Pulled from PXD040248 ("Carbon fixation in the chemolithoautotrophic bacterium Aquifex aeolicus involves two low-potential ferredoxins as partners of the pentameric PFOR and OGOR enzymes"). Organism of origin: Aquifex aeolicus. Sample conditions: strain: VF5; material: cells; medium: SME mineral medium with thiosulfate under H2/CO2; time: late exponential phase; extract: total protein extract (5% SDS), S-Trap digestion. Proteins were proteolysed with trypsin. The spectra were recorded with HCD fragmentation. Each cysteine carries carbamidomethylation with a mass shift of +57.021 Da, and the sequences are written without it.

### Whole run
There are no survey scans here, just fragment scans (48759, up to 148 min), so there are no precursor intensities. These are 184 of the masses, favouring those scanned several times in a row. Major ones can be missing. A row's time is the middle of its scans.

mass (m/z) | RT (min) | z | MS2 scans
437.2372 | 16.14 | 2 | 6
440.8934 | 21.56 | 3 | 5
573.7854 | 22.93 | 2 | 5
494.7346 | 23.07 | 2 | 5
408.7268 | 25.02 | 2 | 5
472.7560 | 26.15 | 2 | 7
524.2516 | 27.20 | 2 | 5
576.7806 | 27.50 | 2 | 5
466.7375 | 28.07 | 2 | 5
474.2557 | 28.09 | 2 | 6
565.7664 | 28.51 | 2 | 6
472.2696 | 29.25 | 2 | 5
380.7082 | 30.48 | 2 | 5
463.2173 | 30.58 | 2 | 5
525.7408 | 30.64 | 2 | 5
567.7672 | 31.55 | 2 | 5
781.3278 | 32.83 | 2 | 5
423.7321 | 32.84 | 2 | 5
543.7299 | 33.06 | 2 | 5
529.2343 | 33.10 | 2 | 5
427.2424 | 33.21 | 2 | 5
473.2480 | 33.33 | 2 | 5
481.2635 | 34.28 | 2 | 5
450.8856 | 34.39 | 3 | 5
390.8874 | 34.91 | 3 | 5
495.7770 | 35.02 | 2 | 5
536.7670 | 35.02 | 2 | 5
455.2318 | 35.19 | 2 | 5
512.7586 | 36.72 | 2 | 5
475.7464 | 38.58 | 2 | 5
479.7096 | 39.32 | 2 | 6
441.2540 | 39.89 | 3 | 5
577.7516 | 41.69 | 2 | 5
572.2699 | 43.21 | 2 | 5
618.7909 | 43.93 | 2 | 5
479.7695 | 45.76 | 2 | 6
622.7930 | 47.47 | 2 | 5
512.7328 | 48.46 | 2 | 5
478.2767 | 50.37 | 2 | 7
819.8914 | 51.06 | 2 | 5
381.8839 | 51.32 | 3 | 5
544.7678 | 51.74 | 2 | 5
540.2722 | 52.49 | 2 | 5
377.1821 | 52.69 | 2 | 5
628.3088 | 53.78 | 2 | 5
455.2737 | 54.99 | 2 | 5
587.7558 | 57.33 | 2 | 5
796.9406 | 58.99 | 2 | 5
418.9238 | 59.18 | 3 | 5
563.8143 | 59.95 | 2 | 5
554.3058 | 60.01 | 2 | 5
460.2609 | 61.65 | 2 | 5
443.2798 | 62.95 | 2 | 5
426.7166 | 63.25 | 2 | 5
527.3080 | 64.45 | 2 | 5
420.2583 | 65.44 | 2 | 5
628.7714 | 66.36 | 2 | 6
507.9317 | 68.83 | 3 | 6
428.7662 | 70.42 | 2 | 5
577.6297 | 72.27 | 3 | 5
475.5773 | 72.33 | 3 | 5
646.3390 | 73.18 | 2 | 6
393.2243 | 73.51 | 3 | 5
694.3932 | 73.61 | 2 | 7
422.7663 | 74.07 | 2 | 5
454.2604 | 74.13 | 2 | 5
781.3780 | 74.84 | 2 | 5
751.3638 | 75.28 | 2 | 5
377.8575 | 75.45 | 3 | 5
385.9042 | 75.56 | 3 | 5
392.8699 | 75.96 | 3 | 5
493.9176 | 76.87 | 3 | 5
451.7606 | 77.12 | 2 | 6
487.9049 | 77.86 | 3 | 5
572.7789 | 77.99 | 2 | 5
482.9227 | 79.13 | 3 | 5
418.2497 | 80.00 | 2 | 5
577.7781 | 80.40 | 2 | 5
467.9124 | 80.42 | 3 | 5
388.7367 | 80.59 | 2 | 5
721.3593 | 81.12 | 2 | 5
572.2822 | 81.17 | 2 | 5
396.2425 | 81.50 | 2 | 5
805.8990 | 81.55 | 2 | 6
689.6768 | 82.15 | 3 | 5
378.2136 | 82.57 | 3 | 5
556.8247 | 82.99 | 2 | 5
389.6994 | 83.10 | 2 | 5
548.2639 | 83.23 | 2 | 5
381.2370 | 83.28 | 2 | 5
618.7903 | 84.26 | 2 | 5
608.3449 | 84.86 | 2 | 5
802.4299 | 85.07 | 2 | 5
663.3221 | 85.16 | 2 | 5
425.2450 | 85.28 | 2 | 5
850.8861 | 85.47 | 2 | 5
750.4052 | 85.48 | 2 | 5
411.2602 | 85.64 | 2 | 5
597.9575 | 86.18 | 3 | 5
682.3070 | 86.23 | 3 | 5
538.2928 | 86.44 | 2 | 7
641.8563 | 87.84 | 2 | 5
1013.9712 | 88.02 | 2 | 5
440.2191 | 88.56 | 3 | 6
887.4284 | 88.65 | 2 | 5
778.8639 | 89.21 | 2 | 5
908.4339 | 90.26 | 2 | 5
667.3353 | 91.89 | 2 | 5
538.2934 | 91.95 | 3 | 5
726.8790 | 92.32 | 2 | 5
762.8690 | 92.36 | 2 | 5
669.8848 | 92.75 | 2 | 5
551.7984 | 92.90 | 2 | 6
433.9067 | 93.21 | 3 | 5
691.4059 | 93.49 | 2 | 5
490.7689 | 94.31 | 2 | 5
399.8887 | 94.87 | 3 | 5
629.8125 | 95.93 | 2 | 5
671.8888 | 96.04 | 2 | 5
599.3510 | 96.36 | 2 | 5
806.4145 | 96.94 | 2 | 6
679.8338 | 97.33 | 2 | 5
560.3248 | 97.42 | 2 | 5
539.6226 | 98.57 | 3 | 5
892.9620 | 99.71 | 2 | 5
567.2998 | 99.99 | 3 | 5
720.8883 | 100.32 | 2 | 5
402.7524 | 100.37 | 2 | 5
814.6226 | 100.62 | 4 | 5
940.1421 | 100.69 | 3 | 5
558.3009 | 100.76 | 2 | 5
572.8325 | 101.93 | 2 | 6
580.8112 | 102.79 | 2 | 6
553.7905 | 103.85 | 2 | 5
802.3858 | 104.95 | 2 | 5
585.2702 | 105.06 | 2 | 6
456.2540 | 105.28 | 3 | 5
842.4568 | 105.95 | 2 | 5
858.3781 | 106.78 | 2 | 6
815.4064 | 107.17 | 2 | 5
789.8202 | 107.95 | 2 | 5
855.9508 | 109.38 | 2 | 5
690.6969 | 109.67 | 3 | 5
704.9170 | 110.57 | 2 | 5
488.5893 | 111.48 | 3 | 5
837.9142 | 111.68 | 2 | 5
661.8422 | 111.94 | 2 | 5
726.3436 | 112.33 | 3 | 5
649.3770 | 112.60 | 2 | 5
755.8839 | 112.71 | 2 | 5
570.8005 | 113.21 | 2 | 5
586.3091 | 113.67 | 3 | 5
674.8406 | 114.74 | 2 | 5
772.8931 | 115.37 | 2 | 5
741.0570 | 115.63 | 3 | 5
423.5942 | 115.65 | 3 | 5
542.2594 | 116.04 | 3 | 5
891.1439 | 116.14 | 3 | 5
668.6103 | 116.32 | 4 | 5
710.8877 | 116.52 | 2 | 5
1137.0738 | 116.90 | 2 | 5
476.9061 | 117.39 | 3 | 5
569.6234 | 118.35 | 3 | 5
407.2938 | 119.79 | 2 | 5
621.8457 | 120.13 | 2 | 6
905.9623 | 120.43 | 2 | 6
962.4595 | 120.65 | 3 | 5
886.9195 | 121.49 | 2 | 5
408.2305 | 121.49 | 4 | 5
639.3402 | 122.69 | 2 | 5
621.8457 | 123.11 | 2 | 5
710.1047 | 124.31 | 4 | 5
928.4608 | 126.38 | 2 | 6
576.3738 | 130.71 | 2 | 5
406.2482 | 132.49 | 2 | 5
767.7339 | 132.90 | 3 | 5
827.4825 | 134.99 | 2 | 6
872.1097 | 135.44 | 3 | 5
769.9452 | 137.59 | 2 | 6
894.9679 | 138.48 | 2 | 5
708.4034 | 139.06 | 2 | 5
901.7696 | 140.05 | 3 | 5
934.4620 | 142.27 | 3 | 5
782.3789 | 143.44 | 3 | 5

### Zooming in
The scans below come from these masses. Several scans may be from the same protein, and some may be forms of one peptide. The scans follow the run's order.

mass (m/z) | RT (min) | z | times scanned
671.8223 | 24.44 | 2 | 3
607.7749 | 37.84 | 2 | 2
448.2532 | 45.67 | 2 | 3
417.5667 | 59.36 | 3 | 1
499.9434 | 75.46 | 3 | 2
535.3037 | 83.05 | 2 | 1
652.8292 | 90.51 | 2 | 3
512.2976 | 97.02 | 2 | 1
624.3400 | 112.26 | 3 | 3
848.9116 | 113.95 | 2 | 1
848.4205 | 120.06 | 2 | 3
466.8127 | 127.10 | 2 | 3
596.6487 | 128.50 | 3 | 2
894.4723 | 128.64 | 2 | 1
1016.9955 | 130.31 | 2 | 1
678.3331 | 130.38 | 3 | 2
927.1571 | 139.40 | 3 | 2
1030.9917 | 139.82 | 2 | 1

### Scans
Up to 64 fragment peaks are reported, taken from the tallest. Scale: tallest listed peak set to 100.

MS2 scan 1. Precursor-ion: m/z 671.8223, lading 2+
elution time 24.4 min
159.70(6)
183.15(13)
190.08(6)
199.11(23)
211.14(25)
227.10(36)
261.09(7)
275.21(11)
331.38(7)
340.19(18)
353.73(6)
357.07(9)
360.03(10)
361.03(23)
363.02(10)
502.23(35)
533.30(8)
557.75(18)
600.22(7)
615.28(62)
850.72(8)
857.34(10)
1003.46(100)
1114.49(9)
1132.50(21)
Assigned peaks: 275.21 y2, 1003.46 y8, 502.23 y8 2+, 1132.50 y9, 615.28 y10 2+, 211.14 b2, 340.19 b3, 1114.49 y9-H2O, 557.75 y9-H2O 2+, 183.15 a2, 199.11 internal-PE-CO, 227.10 internal-PE
Assignment: LPEPEEDEEKK, 0.99
From: BFN domain-containing protein (aq_283, O66637)

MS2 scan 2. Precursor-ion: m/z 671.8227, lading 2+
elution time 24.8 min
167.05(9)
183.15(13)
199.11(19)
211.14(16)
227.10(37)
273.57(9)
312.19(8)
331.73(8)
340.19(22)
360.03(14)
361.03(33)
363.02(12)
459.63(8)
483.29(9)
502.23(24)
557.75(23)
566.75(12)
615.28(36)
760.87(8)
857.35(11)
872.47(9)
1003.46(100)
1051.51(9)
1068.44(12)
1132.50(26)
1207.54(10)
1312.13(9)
Same precursor as scan 1 and at about the same time. Recurring here: scan 1's b2, b3, y8, y8 2+, y9 and y10 2+.
Assigned peaks: 1003.46 y8, 502.23 y8 2+, 1132.50 y9, 566.75 y9 2+, 615.28 y10 2+, 211.14 b2, 340.19 b3, 1068.44 b9, 557.75 y9-H2O 2+, 183.15 a2, 312.19 a3, 199.11 internal-PE-CO, 227.10 internal-PE
Assignment: LPEPEEDEEKK, 0.90
From: BFN domain-containing protein (aq_283, O66637)

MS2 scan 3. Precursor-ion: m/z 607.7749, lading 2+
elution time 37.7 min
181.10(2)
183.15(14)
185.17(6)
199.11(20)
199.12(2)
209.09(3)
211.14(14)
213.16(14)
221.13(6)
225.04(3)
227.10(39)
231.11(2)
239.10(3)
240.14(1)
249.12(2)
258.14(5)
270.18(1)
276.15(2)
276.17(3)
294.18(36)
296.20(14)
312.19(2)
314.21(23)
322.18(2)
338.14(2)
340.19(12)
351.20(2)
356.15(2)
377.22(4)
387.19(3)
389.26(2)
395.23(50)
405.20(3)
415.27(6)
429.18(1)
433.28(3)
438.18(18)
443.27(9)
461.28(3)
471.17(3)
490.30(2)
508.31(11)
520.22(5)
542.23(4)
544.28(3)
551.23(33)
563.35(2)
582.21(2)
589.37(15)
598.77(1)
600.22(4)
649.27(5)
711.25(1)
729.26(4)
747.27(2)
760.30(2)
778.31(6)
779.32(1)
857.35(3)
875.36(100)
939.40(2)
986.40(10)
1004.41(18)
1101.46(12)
Against scan 1, this peptide measures about 128.09 Da lighter. The peaks in common include that scan's b2 and b3. Shifted by that mass, divided by the ion's charge: scan 1's y8 to 875.36 (y7 here), y8 2+ to 438.18 (y7 2+ here), y9 to 1004.41 (y8 here), y10 2+ to 551.23 (y9 2+ here).
Assigned peaks: 405.20 y3, 520.22 y4, 649.27 y5, 778.31 y6, 875.36 y7, 438.18 y7 2+, 1004.41 y8, 1101.46 y9, 551.23 y9 2+, 211.14 b2, 340.19 b3, 939.40 b8, 258.14 y2-H2O, 387.19 y3-H2O, 760.30 y6-H2O, 857.35 y7-H2O, 429.18 y7-H2O 2+, 986.40 y8-H2O, 542.23 y9-H2O 2+, 322.18 b3-H2O, 183.15 a2, 312.19 a3, 598.77 prec-H2O 2+, 199.11 internal-PE-CO, 209.09 internal-PE-H2O, 227.10 internal-PE, 338.14 internal-EPE-H2O, 356.15 internal-EPE, 471.17 internal-PEED, 600.22 internal-PEEDE, 729.26 internal-PEEDEE
Assignment: LPEPEEDEEK, 0.99
From: BFN domain-containing protein (aq_283, O66637)

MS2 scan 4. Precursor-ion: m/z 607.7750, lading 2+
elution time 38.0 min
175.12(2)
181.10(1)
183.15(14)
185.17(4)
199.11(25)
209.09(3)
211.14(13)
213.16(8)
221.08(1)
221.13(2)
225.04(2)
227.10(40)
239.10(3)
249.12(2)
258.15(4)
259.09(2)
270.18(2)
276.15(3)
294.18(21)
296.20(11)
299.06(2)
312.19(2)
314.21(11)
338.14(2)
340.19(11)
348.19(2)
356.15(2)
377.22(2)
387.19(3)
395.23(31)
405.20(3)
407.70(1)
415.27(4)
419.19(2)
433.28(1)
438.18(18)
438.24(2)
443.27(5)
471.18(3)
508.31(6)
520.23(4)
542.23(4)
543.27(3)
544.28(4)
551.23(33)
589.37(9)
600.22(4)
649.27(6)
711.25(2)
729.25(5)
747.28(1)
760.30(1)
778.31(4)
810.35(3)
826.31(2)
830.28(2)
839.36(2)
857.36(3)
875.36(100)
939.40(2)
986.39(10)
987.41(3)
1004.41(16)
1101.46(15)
The same precursor as scan 3 and at about the same time. The peaks in common include that scan's y4, y5, y6, y7, y7 2+, y8, y9 and y9 2+.
Assigned peaks: 276.15 y2, 405.20 y3, 520.23 y4, 649.27 y5, 778.31 y6, 875.36 y7, 438.18 y7 2+, 1004.41 y8, 1101.46 y9, 551.23 y9 2+, 211.14 b2, 340.19 b3, 810.35 b7, 939.40 b8, 258.15 y2-H2O, 387.19 y3-H2O, 760.30 y6-H2O, 857.36 y7-H2O, 986.39 y8-H2O, 542.23 y9-H2O 2+, 183.15 a2, 312.19 a3, 199.11 internal-PE-CO, 209.09 internal-PE-H2O, 227.10 internal-PE, 259.09 internal-EE, 338.14 internal-EPE-H2O, 356.15 internal-EPE, 471.18 internal-PEED
Assignment: LPEPEEDEEK, 0.99
From: BFN domain-containing protein (aq_283, O66637)

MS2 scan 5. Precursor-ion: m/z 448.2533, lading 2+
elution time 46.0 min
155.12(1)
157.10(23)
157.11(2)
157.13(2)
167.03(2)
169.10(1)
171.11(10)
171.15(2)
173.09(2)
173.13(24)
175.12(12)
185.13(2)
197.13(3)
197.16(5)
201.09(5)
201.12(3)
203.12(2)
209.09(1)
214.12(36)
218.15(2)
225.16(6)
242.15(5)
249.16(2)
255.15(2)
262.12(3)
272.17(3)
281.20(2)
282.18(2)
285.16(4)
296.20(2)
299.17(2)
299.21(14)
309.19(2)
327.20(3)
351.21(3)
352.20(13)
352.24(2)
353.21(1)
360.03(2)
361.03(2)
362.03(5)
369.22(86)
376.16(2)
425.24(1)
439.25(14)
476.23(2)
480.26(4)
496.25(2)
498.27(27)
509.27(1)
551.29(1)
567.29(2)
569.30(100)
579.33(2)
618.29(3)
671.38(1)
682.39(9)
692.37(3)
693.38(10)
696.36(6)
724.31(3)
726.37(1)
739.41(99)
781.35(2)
Assigned peaks: 175.12 y1, 272.17 y2, 369.22 y3, 498.27 y4, 242.15 b2, 299.17 b3, 157.11 y1-H2O, 255.15 y2-NH3, 351.21 y3-H2O, 352.20 y3-NH3, 480.26 y4-H2O, 509.27 b5-H2O, 439.25 prec-H2O 2+, 285.16 internal-QGV
Assignment: LQGVEPPR, 0.99
From: BFN domain-containing protein (aq_283, O66637)

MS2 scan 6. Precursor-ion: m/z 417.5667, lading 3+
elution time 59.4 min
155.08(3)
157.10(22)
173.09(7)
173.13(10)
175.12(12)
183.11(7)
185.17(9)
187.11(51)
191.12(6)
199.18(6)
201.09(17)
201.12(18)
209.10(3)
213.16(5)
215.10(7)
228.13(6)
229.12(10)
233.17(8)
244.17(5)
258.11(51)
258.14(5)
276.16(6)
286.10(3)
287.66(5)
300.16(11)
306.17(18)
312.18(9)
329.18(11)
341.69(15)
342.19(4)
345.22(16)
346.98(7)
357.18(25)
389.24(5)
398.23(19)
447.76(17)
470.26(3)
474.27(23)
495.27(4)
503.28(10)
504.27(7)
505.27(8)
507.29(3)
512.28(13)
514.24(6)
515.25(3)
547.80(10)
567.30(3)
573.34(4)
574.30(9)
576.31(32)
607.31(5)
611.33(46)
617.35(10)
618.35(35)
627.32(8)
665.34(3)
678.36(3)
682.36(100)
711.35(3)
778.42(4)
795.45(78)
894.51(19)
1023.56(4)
Assigned peaks: 175.12 y1, 345.22 y3, 474.27 y4, 611.33 y5, 306.17 y5 2+, 682.36 y6, 341.69 y6 2+, 795.45 y7, 398.23 y7 2+, 894.51 y8, 447.76 y8 2+, 1023.56 y9, 512.28 y9 2+, 547.80 y10 2+, 576.31 y11 2+, 157.10 b2, 228.13 b3, 357.18 b4, 665.34 y6-NH3, 778.42 y7-NH3, 503.28 y9-H2O 2+, 567.30 y11-H2O 2+, 329.18 a4, 173.09 internal-AE-CO, 185.17 internal-VI-CO, 201.09 internal-AE, 201.12 internal-EV-CO, 209.10 internal-AH, 213.16 internal-VI, 229.12 internal-EV, 258.11 internal-GAE, 300.16 internal-AEV
Assignment: VGAEVIAHEGLR, 0.99
From: HTH tetR-type domain-containing protein (aq_2185, O67930)

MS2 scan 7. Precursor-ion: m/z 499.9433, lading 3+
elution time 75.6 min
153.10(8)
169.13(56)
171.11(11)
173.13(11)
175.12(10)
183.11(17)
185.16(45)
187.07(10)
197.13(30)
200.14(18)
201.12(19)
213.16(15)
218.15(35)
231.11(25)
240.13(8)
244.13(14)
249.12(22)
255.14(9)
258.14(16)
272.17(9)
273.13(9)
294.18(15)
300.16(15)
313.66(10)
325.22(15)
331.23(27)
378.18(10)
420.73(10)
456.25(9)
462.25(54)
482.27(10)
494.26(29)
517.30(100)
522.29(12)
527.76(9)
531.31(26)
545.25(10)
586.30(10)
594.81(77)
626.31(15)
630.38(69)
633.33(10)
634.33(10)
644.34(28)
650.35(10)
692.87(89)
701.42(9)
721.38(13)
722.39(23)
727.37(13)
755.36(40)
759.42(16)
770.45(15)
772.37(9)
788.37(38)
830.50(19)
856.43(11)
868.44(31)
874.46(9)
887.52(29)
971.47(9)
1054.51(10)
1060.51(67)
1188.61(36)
Assigned peaks: 218.15 y2, 331.23 y3, 517.30 y5, 630.38 y6, 759.42 y7, 874.46 y8, 1060.51 y10, 1188.61 y11, 594.81 y11 2+, 644.34 y12 2+, 692.87 y13 2+, 462.25 y13 3+, 868.44 b8, 200.14 y2-H2O, 201.12 y2-NH3, 856.43 y8-H2O, 586.30 y11-NH3 2+, 721.38 b7-H2O, 494.26 prec-NH3 3+, 169.13 internal-PV-CO, 171.11 internal-IG, 187.07 internal-GE, 197.13 internal-PV, 300.16 internal-EIG, 325.22 internal-PVK, 626.31 internal-PVKGED
Assignment: IPVKGEDEIGELAK, 0.99
From: histidine kinase (aq_1825, O67686)

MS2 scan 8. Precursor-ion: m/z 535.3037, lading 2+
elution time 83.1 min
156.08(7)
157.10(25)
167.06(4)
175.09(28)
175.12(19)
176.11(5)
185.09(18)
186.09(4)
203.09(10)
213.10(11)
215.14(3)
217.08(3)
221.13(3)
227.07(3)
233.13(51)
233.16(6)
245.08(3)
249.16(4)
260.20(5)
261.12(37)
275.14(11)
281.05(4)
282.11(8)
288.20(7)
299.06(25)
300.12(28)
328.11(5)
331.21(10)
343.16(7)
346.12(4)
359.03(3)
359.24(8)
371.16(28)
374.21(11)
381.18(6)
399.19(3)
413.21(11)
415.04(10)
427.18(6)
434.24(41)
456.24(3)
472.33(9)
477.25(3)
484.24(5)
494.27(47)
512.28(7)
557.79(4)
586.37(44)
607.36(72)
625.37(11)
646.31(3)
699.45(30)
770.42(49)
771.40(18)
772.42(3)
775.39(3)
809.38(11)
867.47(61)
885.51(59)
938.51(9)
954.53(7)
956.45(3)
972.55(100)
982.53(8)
Assigned peaks: 175.12 y1, 288.20 y2, 359.24 y3, 472.33 y4, 586.37 y5, 699.45 y6, 885.51 y8, 972.55 y9, 185.09 b2, 300.12 b3, 371.16 b4, 484.24 b5, 954.53 y9-H2O, 282.11 b3-H2O, 157.10 a2, 343.16 a4, 456.24 a5
Assignment: PSDAINLALR, 0.99
From: BFN domain-containing protein (aq_283, O66637)

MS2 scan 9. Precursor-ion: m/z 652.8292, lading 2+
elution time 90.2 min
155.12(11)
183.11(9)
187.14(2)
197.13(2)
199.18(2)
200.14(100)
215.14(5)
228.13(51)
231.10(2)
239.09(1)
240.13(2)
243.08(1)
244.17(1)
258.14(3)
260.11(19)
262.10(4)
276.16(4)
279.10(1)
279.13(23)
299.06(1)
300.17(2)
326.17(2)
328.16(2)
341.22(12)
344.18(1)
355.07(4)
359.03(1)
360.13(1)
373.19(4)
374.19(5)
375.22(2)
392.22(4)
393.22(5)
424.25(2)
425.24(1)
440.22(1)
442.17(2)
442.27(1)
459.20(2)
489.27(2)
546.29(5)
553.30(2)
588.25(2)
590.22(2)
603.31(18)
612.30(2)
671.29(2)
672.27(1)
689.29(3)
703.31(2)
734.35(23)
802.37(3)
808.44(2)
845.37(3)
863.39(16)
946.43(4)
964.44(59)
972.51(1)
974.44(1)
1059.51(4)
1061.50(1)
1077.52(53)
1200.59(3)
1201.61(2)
Assigned peaks: 276.16 y2, 375.22 y3, 489.27 y4, 546.29 y5, 603.31 y6, 734.35 y7, 863.39 y8, 964.44 y9, 1077.52 y10, 228.13 b2, 341.22 b3, 442.27 b4, 258.14 y2-H2O, 946.43 y9-H2O, 1059.51 y10-H2O, 424.25 b4-H2O, 425.24 b4-NH3, 553.30 b5-H2O, 200.14 a2, 187.14 internal-IT-CO, 197.13 internal-IT-H2O, 215.14 internal-IT, 231.10 internal-TE, 326.17 internal-ITE-H2O, 328.16 internal-GGNV, 344.18 internal-ITE, 360.13 internal-MGGN
Assignment: NIITEMGGNVEK, 0.99
From: BFN domain-containing protein (aq_283, O66637)

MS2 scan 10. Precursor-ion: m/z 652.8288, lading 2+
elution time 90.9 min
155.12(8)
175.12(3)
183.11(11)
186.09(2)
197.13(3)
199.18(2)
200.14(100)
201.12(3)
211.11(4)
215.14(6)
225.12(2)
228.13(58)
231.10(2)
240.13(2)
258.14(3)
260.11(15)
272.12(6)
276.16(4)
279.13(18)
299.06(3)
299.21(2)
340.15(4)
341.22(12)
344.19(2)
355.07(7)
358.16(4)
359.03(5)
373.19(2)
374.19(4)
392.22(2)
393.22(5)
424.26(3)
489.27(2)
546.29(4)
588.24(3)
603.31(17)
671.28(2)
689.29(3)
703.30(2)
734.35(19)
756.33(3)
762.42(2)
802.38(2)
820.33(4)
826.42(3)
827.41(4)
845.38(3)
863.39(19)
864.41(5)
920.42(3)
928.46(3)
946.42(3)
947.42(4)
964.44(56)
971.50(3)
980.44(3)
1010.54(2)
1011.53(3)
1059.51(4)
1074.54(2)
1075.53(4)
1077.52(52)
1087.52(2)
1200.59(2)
The same precursor as scan 9. Shared peaks include that scan's y2, y4, y5, y6, y7, y8, y9 and y10.
Assigned peaks: 276.16 y2, 489.27 y4, 546.29 y5, 603.31 y6, 734.35 y7, 863.39 y8, 964.44 y9, 1077.52 y10, 228.13 b2, 341.22 b3, 258.14 y2-H2O, 845.38 y8-H2O, 946.42 y9-H2O, 947.42 y9-NH3, 1059.51 y10-H2O, 211.11 b2-NH3, 424.26 b4-H2O, 200.14 a2, 197.13 internal-IT-H2O, 215.14 internal-IT, 231.10 internal-TE
Assignment: NIITEMGGNVEK, 0.99
From: BFN domain-containing protein (aq_283, O66637)

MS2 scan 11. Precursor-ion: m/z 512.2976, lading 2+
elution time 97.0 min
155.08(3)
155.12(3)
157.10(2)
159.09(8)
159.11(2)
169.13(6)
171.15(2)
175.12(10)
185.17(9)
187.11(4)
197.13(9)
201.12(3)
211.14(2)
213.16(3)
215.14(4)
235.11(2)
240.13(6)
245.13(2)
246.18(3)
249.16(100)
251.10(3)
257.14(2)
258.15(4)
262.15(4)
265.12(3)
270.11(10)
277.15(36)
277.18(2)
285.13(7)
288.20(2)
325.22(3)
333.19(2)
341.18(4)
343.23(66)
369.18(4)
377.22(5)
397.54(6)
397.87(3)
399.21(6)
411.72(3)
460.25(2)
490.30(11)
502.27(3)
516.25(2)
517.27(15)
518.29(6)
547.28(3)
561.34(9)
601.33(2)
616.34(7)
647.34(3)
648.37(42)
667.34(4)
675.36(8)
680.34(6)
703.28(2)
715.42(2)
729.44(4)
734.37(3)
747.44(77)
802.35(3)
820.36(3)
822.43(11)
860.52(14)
Assigned peaks: 246.18 y2, 343.23 y3, 490.30 y4, 561.34 y5, 648.37 y6, 747.44 y7, 860.52 y8, 277.15 b2, 325.22 y3-H2O, 729.44 y7-H2O, 249.16 a2, 159.11 internal-VS-CO, 169.13 internal-PV-CO, 185.17 internal-LV-CO, 187.11 internal-VS, 197.13 internal-PV, 213.16 internal-LV, 240.13 internal-VSA-H2O, 245.13 internal-FP, 258.15 internal-VSA
Assignment: YLVSAFPVK, 0.99
From: histidine kinase (aq_1825, O67686)
Probable co-eluting peptide: FHEGYSVVVGVGER (3+), giving 175.12 y1, 285.13 b2, 460.25 y4, 517.27 y5, 616.34 y6, 820.36 b7

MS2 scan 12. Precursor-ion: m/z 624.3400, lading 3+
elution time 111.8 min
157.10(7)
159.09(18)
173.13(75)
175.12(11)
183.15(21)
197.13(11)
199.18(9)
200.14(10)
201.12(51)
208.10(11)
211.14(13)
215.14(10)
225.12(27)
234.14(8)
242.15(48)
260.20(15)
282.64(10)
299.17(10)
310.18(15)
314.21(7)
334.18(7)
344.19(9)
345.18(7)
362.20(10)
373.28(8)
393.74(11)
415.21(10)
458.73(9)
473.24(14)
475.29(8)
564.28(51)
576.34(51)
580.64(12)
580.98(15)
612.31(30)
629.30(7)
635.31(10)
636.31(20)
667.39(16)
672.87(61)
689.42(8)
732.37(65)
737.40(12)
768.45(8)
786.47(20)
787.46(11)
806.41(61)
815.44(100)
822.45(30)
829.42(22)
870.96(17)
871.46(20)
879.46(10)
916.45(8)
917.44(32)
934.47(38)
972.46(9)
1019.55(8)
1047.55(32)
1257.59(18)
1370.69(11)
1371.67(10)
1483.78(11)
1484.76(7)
Assigned peaks: 260.20 y2, 373.28 y3, 672.87 y11 2+, 737.40 y12 2+, 815.44 y14 2+, 879.46 y15 2+, 242.15 b2, 299.17 b3, 806.41 b14 2+, 870.96 y15-NH3 2+, 225.12 b2-NH3, 871.46 y15-NH3 2+ M+1
Assignment: LQGVEPPRPMTYELLK, 0.90
From: BFN domain-containing protein (aq_283, O66637)

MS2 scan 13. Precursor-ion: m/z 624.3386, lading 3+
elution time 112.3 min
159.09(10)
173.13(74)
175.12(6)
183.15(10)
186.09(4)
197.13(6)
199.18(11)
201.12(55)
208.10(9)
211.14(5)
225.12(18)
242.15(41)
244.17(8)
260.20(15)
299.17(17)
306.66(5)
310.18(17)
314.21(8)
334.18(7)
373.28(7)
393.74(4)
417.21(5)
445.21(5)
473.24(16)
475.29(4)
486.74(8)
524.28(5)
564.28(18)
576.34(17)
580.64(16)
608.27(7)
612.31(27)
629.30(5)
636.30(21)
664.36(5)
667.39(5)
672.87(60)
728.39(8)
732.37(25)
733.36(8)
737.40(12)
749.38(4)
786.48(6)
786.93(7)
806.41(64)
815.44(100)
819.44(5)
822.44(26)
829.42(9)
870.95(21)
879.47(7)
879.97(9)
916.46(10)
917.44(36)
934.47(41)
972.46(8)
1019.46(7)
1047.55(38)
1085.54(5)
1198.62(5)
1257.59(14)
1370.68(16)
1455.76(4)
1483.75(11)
The same precursor as scan 12 and at about the same time. Shared peaks include that scan's b3, b14 2+, y2, y3, y11 2+, y12 2+, y14 2+ and y15 2+.
Assigned peaks: 260.20 y2, 373.28 y3, 672.87 y11 2+, 737.40 y12 2+, 786.93 y13 2+, 815.44 y14 2+, 879.47 y15 2+, 242.15 b2, 299.17 b3, 806.41 b14 2+, 664.36 y11-NH3 2+, 1455.76 y12-H2O, 728.39 y12-H2O 2+, 870.95 y15-NH3 2+, 225.12 b2-NH3, 879.97 y15 2+ M+1
Assignment: LQGVEPPRPMTYELLK, 0.90
From: BFN domain-containing protein (aq_283, O66637)

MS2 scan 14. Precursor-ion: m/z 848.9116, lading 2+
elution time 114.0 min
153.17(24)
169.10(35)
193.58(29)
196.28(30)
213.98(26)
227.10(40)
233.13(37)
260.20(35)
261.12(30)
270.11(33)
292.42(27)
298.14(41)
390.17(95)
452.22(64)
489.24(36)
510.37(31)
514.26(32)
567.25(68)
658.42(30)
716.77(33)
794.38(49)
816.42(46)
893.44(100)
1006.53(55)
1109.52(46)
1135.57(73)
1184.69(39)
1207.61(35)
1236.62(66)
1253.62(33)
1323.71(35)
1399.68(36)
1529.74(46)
Assigned peaks: 452.22 y3, 567.25 y4, 794.38 y6, 893.44 y7, 1006.53 y8, 1135.57 y9, 1236.62 y10, 1399.68 y11, 169.10 b2, 298.14 b3, 227.10 internal-PE, 390.17 internal-PEY
Assignment: APEYTEIVNIN[Deamidated]NYR, 0.98
From: histidine kinase (aq_1825, O67686)

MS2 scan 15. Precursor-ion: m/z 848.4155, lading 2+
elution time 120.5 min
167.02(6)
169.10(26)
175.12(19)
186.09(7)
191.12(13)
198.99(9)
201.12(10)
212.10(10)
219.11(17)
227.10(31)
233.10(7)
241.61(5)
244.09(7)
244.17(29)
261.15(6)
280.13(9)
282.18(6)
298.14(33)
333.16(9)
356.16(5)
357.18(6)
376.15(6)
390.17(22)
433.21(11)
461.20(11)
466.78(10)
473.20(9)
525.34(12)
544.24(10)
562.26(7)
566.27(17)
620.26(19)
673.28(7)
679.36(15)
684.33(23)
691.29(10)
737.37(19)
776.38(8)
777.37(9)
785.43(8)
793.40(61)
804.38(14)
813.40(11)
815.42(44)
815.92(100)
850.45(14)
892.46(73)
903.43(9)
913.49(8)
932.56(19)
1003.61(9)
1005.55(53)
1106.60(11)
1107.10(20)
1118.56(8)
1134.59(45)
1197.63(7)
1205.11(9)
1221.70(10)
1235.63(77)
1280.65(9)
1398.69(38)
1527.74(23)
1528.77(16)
Compared with scan 14, the neutral mass is about 0.99 Da lighter. Shared peaks include that scan's b2 and b3. Shifted by that mass: scan 14's y4 to 566.27, y6 to 793.40, y7 to 892.46, y8 to 1005.55, y9 to 1134.59.
Assigned peaks: 175.12 y1, 566.27 y4, 679.36 y5, 793.40 y6, 892.46 y7, 1005.55 y8, 1134.59 y9, 1235.63 y10, 1398.69 y11, 1527.74 y12, 169.10 b2, 298.14 b3, 461.20 b4, 562.26 b5, 691.29 b6, 804.38 b7, 903.43 b8, 776.38 y6-NH3, 280.13 b3-H2O, 544.24 b5-H2O, 673.28 b6-H2O, 433.21 a4, 227.10 internal-PE, 390.17 internal-PEY, 620.26 internal-PEYTE
Assignment: APEYTEIVNINNYR, 0.90
From: histidine kinase (aq_1825, O67686)

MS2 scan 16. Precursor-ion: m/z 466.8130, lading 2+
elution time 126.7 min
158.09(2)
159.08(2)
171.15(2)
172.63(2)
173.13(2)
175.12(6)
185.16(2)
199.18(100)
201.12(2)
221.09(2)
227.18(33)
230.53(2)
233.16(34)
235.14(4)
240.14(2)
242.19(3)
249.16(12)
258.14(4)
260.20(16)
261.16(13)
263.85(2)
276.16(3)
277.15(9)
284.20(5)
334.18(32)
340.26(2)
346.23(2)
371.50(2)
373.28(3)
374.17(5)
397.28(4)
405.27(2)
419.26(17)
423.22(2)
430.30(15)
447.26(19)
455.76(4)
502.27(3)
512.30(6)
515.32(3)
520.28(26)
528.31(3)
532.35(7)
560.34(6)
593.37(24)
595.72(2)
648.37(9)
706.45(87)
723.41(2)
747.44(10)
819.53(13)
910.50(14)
Assigned peaks: 260.20 y2, 373.28 y3, 430.30 y4, 593.37 y5, 706.45 y6, 819.53 y7, 227.18 b2, 340.26 b3, 560.34 b5, 242.19 y2-H2O, 199.18 a2, 532.35 a5, 221.09 internal-YG, 249.16 internal-LY-CO, 277.15 internal-LY, 284.20 internal-GLL, 334.18 internal-LYG, 447.26 internal-ILYG
Assignment: LILYGLLK, 0.99
From: HTH tetR-type domain-containing protein (aq_2185, O67930)
Probable co-eluting peptide: LFILYVKPFEK (3+), giving 261.16 b2, 276.16 y2, 423.22 y3, 520.28 y4, 747.44 y6, 910.50 y7

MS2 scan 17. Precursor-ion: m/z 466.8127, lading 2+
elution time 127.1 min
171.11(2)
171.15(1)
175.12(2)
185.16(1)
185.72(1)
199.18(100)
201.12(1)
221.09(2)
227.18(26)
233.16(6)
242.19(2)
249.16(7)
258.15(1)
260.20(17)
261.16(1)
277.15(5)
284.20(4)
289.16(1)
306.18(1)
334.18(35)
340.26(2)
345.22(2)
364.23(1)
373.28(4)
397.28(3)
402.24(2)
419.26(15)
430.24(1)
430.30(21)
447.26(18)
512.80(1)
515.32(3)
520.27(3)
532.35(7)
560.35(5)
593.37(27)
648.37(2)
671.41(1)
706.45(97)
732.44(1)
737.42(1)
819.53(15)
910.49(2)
The same precursor as scan 16 and at about the same time. The peaks in common include that scan's b3, b5, y2, y3, y4, y5, y6 and y7.
Assigned peaks: 260.20 y2, 373.28 y3, 430.30 y4, 593.37 y5, 706.45 y6, 819.53 y7, 227.18 b2, 340.26 b3, 560.35 b5, 242.19 y2-H2O, 199.18 a2, 532.35 a5, 171.11 internal-GL, 221.09 internal-YG, 249.16 internal-LY-CO, 277.15 internal-LY, 284.20 internal-GLL, 334.18 internal-LYG, 447.26 internal-ILYG
Assignment: LILYGLLK, 0.99
From: HTH tetR-type domain-containing protein (aq_2185, O67930)

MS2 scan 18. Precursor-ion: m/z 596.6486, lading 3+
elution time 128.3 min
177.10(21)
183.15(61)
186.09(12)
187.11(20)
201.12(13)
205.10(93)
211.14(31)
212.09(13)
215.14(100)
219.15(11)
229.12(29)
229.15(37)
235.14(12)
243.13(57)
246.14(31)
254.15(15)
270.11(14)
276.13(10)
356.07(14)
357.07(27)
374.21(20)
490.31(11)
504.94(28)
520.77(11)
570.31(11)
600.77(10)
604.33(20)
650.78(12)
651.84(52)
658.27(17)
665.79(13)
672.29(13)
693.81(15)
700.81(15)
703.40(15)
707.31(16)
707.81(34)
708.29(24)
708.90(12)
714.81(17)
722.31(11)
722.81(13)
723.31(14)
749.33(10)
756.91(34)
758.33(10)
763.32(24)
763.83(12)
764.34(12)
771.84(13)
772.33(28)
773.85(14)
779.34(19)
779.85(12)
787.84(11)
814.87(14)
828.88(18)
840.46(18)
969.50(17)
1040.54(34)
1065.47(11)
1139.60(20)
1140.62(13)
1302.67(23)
Assigned peaks: 604.33 y5, 703.40 y6, 840.46 y7, 969.50 y8, 1040.54 y9, 520.77 y9 2+, 1139.60 y10, 570.31 y10 2+, 1302.67 y11, 651.84 y11 2+, 756.91 y13 2+, 504.94 y13 3+, 205.10 b2, 276.13 b3, 177.10 a2, 374.21 internal-PIY
Assignment: FGAPIYVAEHVLEQSK, 0.99
From: BFN domain-containing protein (aq_283, O66637)

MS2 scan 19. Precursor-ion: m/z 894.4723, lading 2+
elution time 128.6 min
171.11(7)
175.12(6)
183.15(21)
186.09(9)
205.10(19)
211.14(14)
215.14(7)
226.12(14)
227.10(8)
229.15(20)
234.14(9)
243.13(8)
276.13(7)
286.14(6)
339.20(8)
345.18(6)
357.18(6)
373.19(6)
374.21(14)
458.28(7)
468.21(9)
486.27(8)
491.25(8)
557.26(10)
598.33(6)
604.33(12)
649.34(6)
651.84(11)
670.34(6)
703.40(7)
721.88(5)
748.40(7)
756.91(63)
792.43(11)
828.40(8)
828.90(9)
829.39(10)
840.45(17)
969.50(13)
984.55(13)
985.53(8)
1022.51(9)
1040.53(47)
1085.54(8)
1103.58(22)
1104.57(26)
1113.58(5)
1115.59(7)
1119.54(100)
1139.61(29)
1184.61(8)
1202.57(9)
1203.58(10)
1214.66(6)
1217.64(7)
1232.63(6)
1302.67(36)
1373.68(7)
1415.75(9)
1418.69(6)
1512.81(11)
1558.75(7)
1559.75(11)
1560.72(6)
The same neutral mass as scan 18, in a different charge state and at about the same time. Recurring here: scan 18's y6, y7, y8, y9, y10, y11, y11 2+ and y13 2+.
Assigned peaks: 234.14 y2, 491.25 y4, 604.33 y5, 703.40 y6, 840.45 y7, 969.50 y8, 1040.53 y9, 1139.61 y10, 1302.67 y11, 651.84 y11 2+, 1415.75 y12, 1512.81 y13, 756.91 y13 2+, 792.43 y14 2+, 205.10 b2, 276.13 b3, 373.19 b4, 486.27 b5, 649.34 b6, 748.40 b7, 1085.54 b10, 1184.61 b11, 345.18 y3-NH3, 458.28 a5, 171.11 internal-VA, 183.15 internal-PI-CO, 211.14 internal-PI, 215.14 internal-LE-CO, 226.12 internal-GAP, 243.13 internal-LE, 339.20 internal-GAPI, 374.21 internal-PIY
Assignment: FGAPIYVAEHVLEQSK, 0.99
From: BFN domain-containing protein (aq_283, O66637)
Probable co-eluting peptide: EAGLDALPGGGAEIFSER (2+), giving 175.12 y1, 557.26 b6, 670.34 b7, 1119.54 y11, 1232.63 y12, 1418.69 y14

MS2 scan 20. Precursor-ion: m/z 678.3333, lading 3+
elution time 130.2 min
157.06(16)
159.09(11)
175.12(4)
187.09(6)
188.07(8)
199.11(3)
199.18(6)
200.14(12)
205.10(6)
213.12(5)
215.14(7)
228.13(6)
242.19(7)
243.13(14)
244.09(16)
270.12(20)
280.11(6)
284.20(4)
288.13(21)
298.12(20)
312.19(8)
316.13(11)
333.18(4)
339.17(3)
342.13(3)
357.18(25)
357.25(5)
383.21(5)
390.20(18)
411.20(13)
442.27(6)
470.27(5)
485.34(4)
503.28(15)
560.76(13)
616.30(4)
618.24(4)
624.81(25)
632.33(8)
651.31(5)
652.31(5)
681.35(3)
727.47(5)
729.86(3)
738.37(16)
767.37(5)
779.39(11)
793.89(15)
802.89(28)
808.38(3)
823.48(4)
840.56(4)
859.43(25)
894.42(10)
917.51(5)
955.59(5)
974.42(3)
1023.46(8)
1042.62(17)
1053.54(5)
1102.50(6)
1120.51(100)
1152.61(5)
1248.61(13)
Assigned peaks: 333.18 y3, 390.20 y4, 503.28 y5, 632.33 y6, 779.39 y7, 894.42 y8, 1023.46 y9, 1120.51 y10, 560.76 y10 2+, 1248.61 y11, 624.81 y11 2+, 681.35 y12 2+, 738.37 y13 2+, 802.89 y14 2+, 859.43 y15 2+, 316.13 b2, 187.09 y4-NH3 2+, 1102.50 y10-H2O, 616.30 y11-NH3 2+, 729.86 y13-NH3 2+, 793.89 y14-H2O 2+, 298.12 b2-H2O, 411.20 b3-H2O, 767.37 b6-H2O, 288.13 a2, 200.14 internal-NI-CO, 215.14 internal-LE-CO, 228.13 internal-NI, 242.19 internal-IK, 243.13 internal-LE, 244.09 internal-EN, 339.17 internal-LEN-H2O, 342.13 internal-PED, 357.18 internal-LEN, 618.24 internal-PEDFE, 159.09 imm W
Assignment: EWLENIKPEDFEIGGEK, 0.99
From: BFN domain-containing protein (aq_283, O66637)

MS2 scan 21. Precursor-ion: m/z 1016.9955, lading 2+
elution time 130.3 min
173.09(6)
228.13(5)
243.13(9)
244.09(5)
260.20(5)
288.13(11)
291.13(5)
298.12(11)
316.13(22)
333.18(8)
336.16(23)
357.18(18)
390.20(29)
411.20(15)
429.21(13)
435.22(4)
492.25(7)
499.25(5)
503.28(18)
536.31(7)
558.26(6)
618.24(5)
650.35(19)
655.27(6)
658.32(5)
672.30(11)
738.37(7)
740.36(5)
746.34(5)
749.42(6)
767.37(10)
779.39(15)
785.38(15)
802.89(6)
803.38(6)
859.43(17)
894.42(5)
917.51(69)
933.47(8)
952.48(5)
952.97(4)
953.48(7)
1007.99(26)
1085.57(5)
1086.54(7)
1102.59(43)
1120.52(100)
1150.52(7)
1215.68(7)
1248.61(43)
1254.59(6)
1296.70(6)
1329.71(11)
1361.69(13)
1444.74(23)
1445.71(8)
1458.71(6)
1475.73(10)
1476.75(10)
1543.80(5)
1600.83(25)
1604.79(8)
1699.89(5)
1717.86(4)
The same neutral mass as scan 20, in a different charge state and at about the same time. The peaks in common include that scan's y5, y7, y8, y10, y11, y13 2+, y14 2+ and y15 2+.
Assigned peaks: 333.18 y3, 390.20 y4, 503.28 y5, 779.39 y7, 894.42 y8, 1120.52 y10, 1248.61 y11, 1361.69 y12, 1475.73 y13, 738.37 y13 2+, 1604.79 y14, 802.89 y14 2+, 1717.86 y15, 859.43 y15 2+, 952.48 y16 2+, 316.13 b2, 429.21 b3, 558.26 b4, 672.30 b5, 785.38 b6, 1254.59 b10, 1458.71 y13-NH3, 1699.89 y15-H2O, 298.12 b2-H2O, 411.20 b3-H2O, 655.27 b5-NH3, 767.37 b6-H2O, 288.13 a2, 1007.99 prec-H2O 2+, 228.13 internal-NI, 243.13 internal-LE, 244.09 internal-EN, 357.18 internal-LEN, 618.24 internal-PEDFE
Assignment: EWLENIKPEDFEIGGEK, 0.99
From: BFN domain-containing protein (aq_283, O66637)

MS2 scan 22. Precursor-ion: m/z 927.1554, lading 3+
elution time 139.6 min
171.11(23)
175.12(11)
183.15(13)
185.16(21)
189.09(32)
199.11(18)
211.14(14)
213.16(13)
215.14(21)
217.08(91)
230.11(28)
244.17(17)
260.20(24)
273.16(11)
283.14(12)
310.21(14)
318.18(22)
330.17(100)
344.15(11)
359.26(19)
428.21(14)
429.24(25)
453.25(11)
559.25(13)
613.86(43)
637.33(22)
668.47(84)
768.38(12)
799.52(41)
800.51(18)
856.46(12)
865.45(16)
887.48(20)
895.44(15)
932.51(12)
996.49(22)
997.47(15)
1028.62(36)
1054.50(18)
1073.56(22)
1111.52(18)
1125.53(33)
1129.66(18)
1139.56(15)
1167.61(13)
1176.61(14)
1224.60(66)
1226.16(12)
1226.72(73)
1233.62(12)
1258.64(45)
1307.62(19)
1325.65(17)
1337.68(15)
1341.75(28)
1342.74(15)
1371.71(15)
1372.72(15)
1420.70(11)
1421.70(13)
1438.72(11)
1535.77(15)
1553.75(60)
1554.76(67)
Assigned peaks: 260.20 y2, 359.26 y3, 668.47 y6, 799.52 y7, 1028.62 y9, 1129.66 y10, 1226.72 y11, 613.86 y11 2+, 1341.75 y12, 217.08 b2, 330.17 b3, 429.24 b4, 1054.50 b9, 1111.52 b10, 1224.60 b11, 1325.65 b12, 1438.72 b13, 1553.75 b14, 1167.61 y21-NH3 2+, 1307.62 b12-H2O, 1420.70 b13-H2O, 768.38 b14-H2O 2+, 189.09 a2, 171.11 internal-GI, 183.15 internal-PI-CO, 185.16 internal-LV-CO, 199.11 internal-PT, 211.14 internal-PI, 213.16 internal-LV, 215.14 internal-IT, 230.11 internal-TQ, 310.21 internal-PIV, 428.21 internal-PTTQ, 559.25 internal-PTTQM, 1421.70 b13-H2O M+1, 1554.76 b14 M+1
Assignment: SELVEMEVHGITLDPTTQMPIVVLK, 0.99
From: BFN domain-containing protein (aq_283, O66637)

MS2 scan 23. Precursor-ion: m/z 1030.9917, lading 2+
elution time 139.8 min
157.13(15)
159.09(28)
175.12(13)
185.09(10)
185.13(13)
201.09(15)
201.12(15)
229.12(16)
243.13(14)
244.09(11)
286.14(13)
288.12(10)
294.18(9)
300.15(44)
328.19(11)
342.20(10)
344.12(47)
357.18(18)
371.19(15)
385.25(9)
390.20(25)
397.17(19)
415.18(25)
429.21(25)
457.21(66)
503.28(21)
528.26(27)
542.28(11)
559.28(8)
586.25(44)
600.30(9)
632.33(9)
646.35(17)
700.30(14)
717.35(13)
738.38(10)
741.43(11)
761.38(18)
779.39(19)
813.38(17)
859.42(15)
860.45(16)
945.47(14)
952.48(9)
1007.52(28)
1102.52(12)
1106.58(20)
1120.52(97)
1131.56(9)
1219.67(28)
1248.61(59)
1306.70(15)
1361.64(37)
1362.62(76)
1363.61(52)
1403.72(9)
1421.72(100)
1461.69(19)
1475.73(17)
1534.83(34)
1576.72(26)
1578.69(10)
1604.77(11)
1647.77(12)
Compared with scan 20, the neutral mass is about 27.99 Da heavier. The peaks in common include scan 20's y4, y5, y6, y7, y10, y11, y13 2+ and y15 2+. Moved by the same mass: scan 20's b2 to 344.12.
Assigned peaks: 390.20 y4, 503.28 y5, 632.33 y6, 779.39 y7, 1120.52 y10, 1248.61 y11, 1475.73 y13, 738.38 y13 2+, 1604.77 y14, 859.42 y15 2+, 952.48 y16 2+, 344.12 b2, 457.21 b3, 586.25 b4, 700.30 b5, 813.38 b6, 761.38 y7-H2O, 1102.52 y10-H2O, 429.21 a3, 244.09 internal-GGE, 300.15 internal-EIG, 357.18 internal-LEN, 159.09 imm W
Assignment: [Formyl]-EWLENIKPEDFEIGGEK, 0.90
From: BFN domain-containing protein (aq_283, O66637)

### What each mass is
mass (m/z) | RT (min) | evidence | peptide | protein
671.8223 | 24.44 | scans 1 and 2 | LPEPEEDEEKK | BFN domain-containing protein (O66637)
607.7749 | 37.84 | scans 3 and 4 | LPEPEEDEEK | BFN domain-containing protein (O66637)
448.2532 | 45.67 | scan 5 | LQGVEPPR | BFN domain-containing protein (O66637)
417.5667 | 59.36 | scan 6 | VGAEVIAHEGLR | HTH tetR-type domain-containing protein (O67930)
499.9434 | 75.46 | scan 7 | IPVKGEDEIGELAK | histidine kinase (O67686)
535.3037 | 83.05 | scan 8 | PSDAINLALR | BFN domain-containing protein (O66637)
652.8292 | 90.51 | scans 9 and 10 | NIITEMGGNVEK | BFN domain-containing protein (O66637)
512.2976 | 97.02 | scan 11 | YLVSAFPVK | histidine kinase (O67686)
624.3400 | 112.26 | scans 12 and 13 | LQGVEPPRPMTYELLK | BFN domain-containing protein (O66637)
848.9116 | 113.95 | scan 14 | APEYTEIVNIN[Deamidated]NYR | histidine kinase (O67686)
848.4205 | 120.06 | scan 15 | APEYTEIVNINNYR | histidine kinase (O67686)
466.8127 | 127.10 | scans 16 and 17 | LILYGLLK | HTH tetR-type domain-containing protein (O67930)
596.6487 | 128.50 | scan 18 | FGAPIYVAEHVLEQSK | BFN domain-containing protein (O66637)
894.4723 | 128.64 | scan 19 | FGAPIYVAEHVLEQSK | BFN domain-containing protein (O66637)
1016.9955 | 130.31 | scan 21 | EWLENIKPEDFEIGGEK | BFN domain-containing protein (O66637)
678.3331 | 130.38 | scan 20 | EWLENIKPEDFEIGGEK | BFN domain-containing protein (O66637)
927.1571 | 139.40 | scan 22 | SELVEMEVHGITLDPTTQMPIVVLK | BFN domain-containing protein (O66637)
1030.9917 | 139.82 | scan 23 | [Formyl]-EWLENIKPEDFEIGGEK | BFN domain-containing protein (O66637)

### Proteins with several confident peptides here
- Scans 1, 2, 3, 4, 5, 8, 9, 10, 12, 13, 18, 19, 20, 21, 22 and 23: 9 peptides of BFN domain-containing protein (aq_283, O66637). These scans cover residues 2-26, 51-78, 108-144 and 148-164 of its 165 residues.
- Scans 6, 16 and 17: 2 peptides of HTH tetR-type domain-containing protein (aq_2185, O67930). These scans cover residues 11-22 and 184-191 of its 192 residues.
- Scans 7, 11, 14 and 15: 3 peptides of histidine kinase (aq_1825, O67686). These scans cover residues 141-163 and 269-282 of its 299 residues.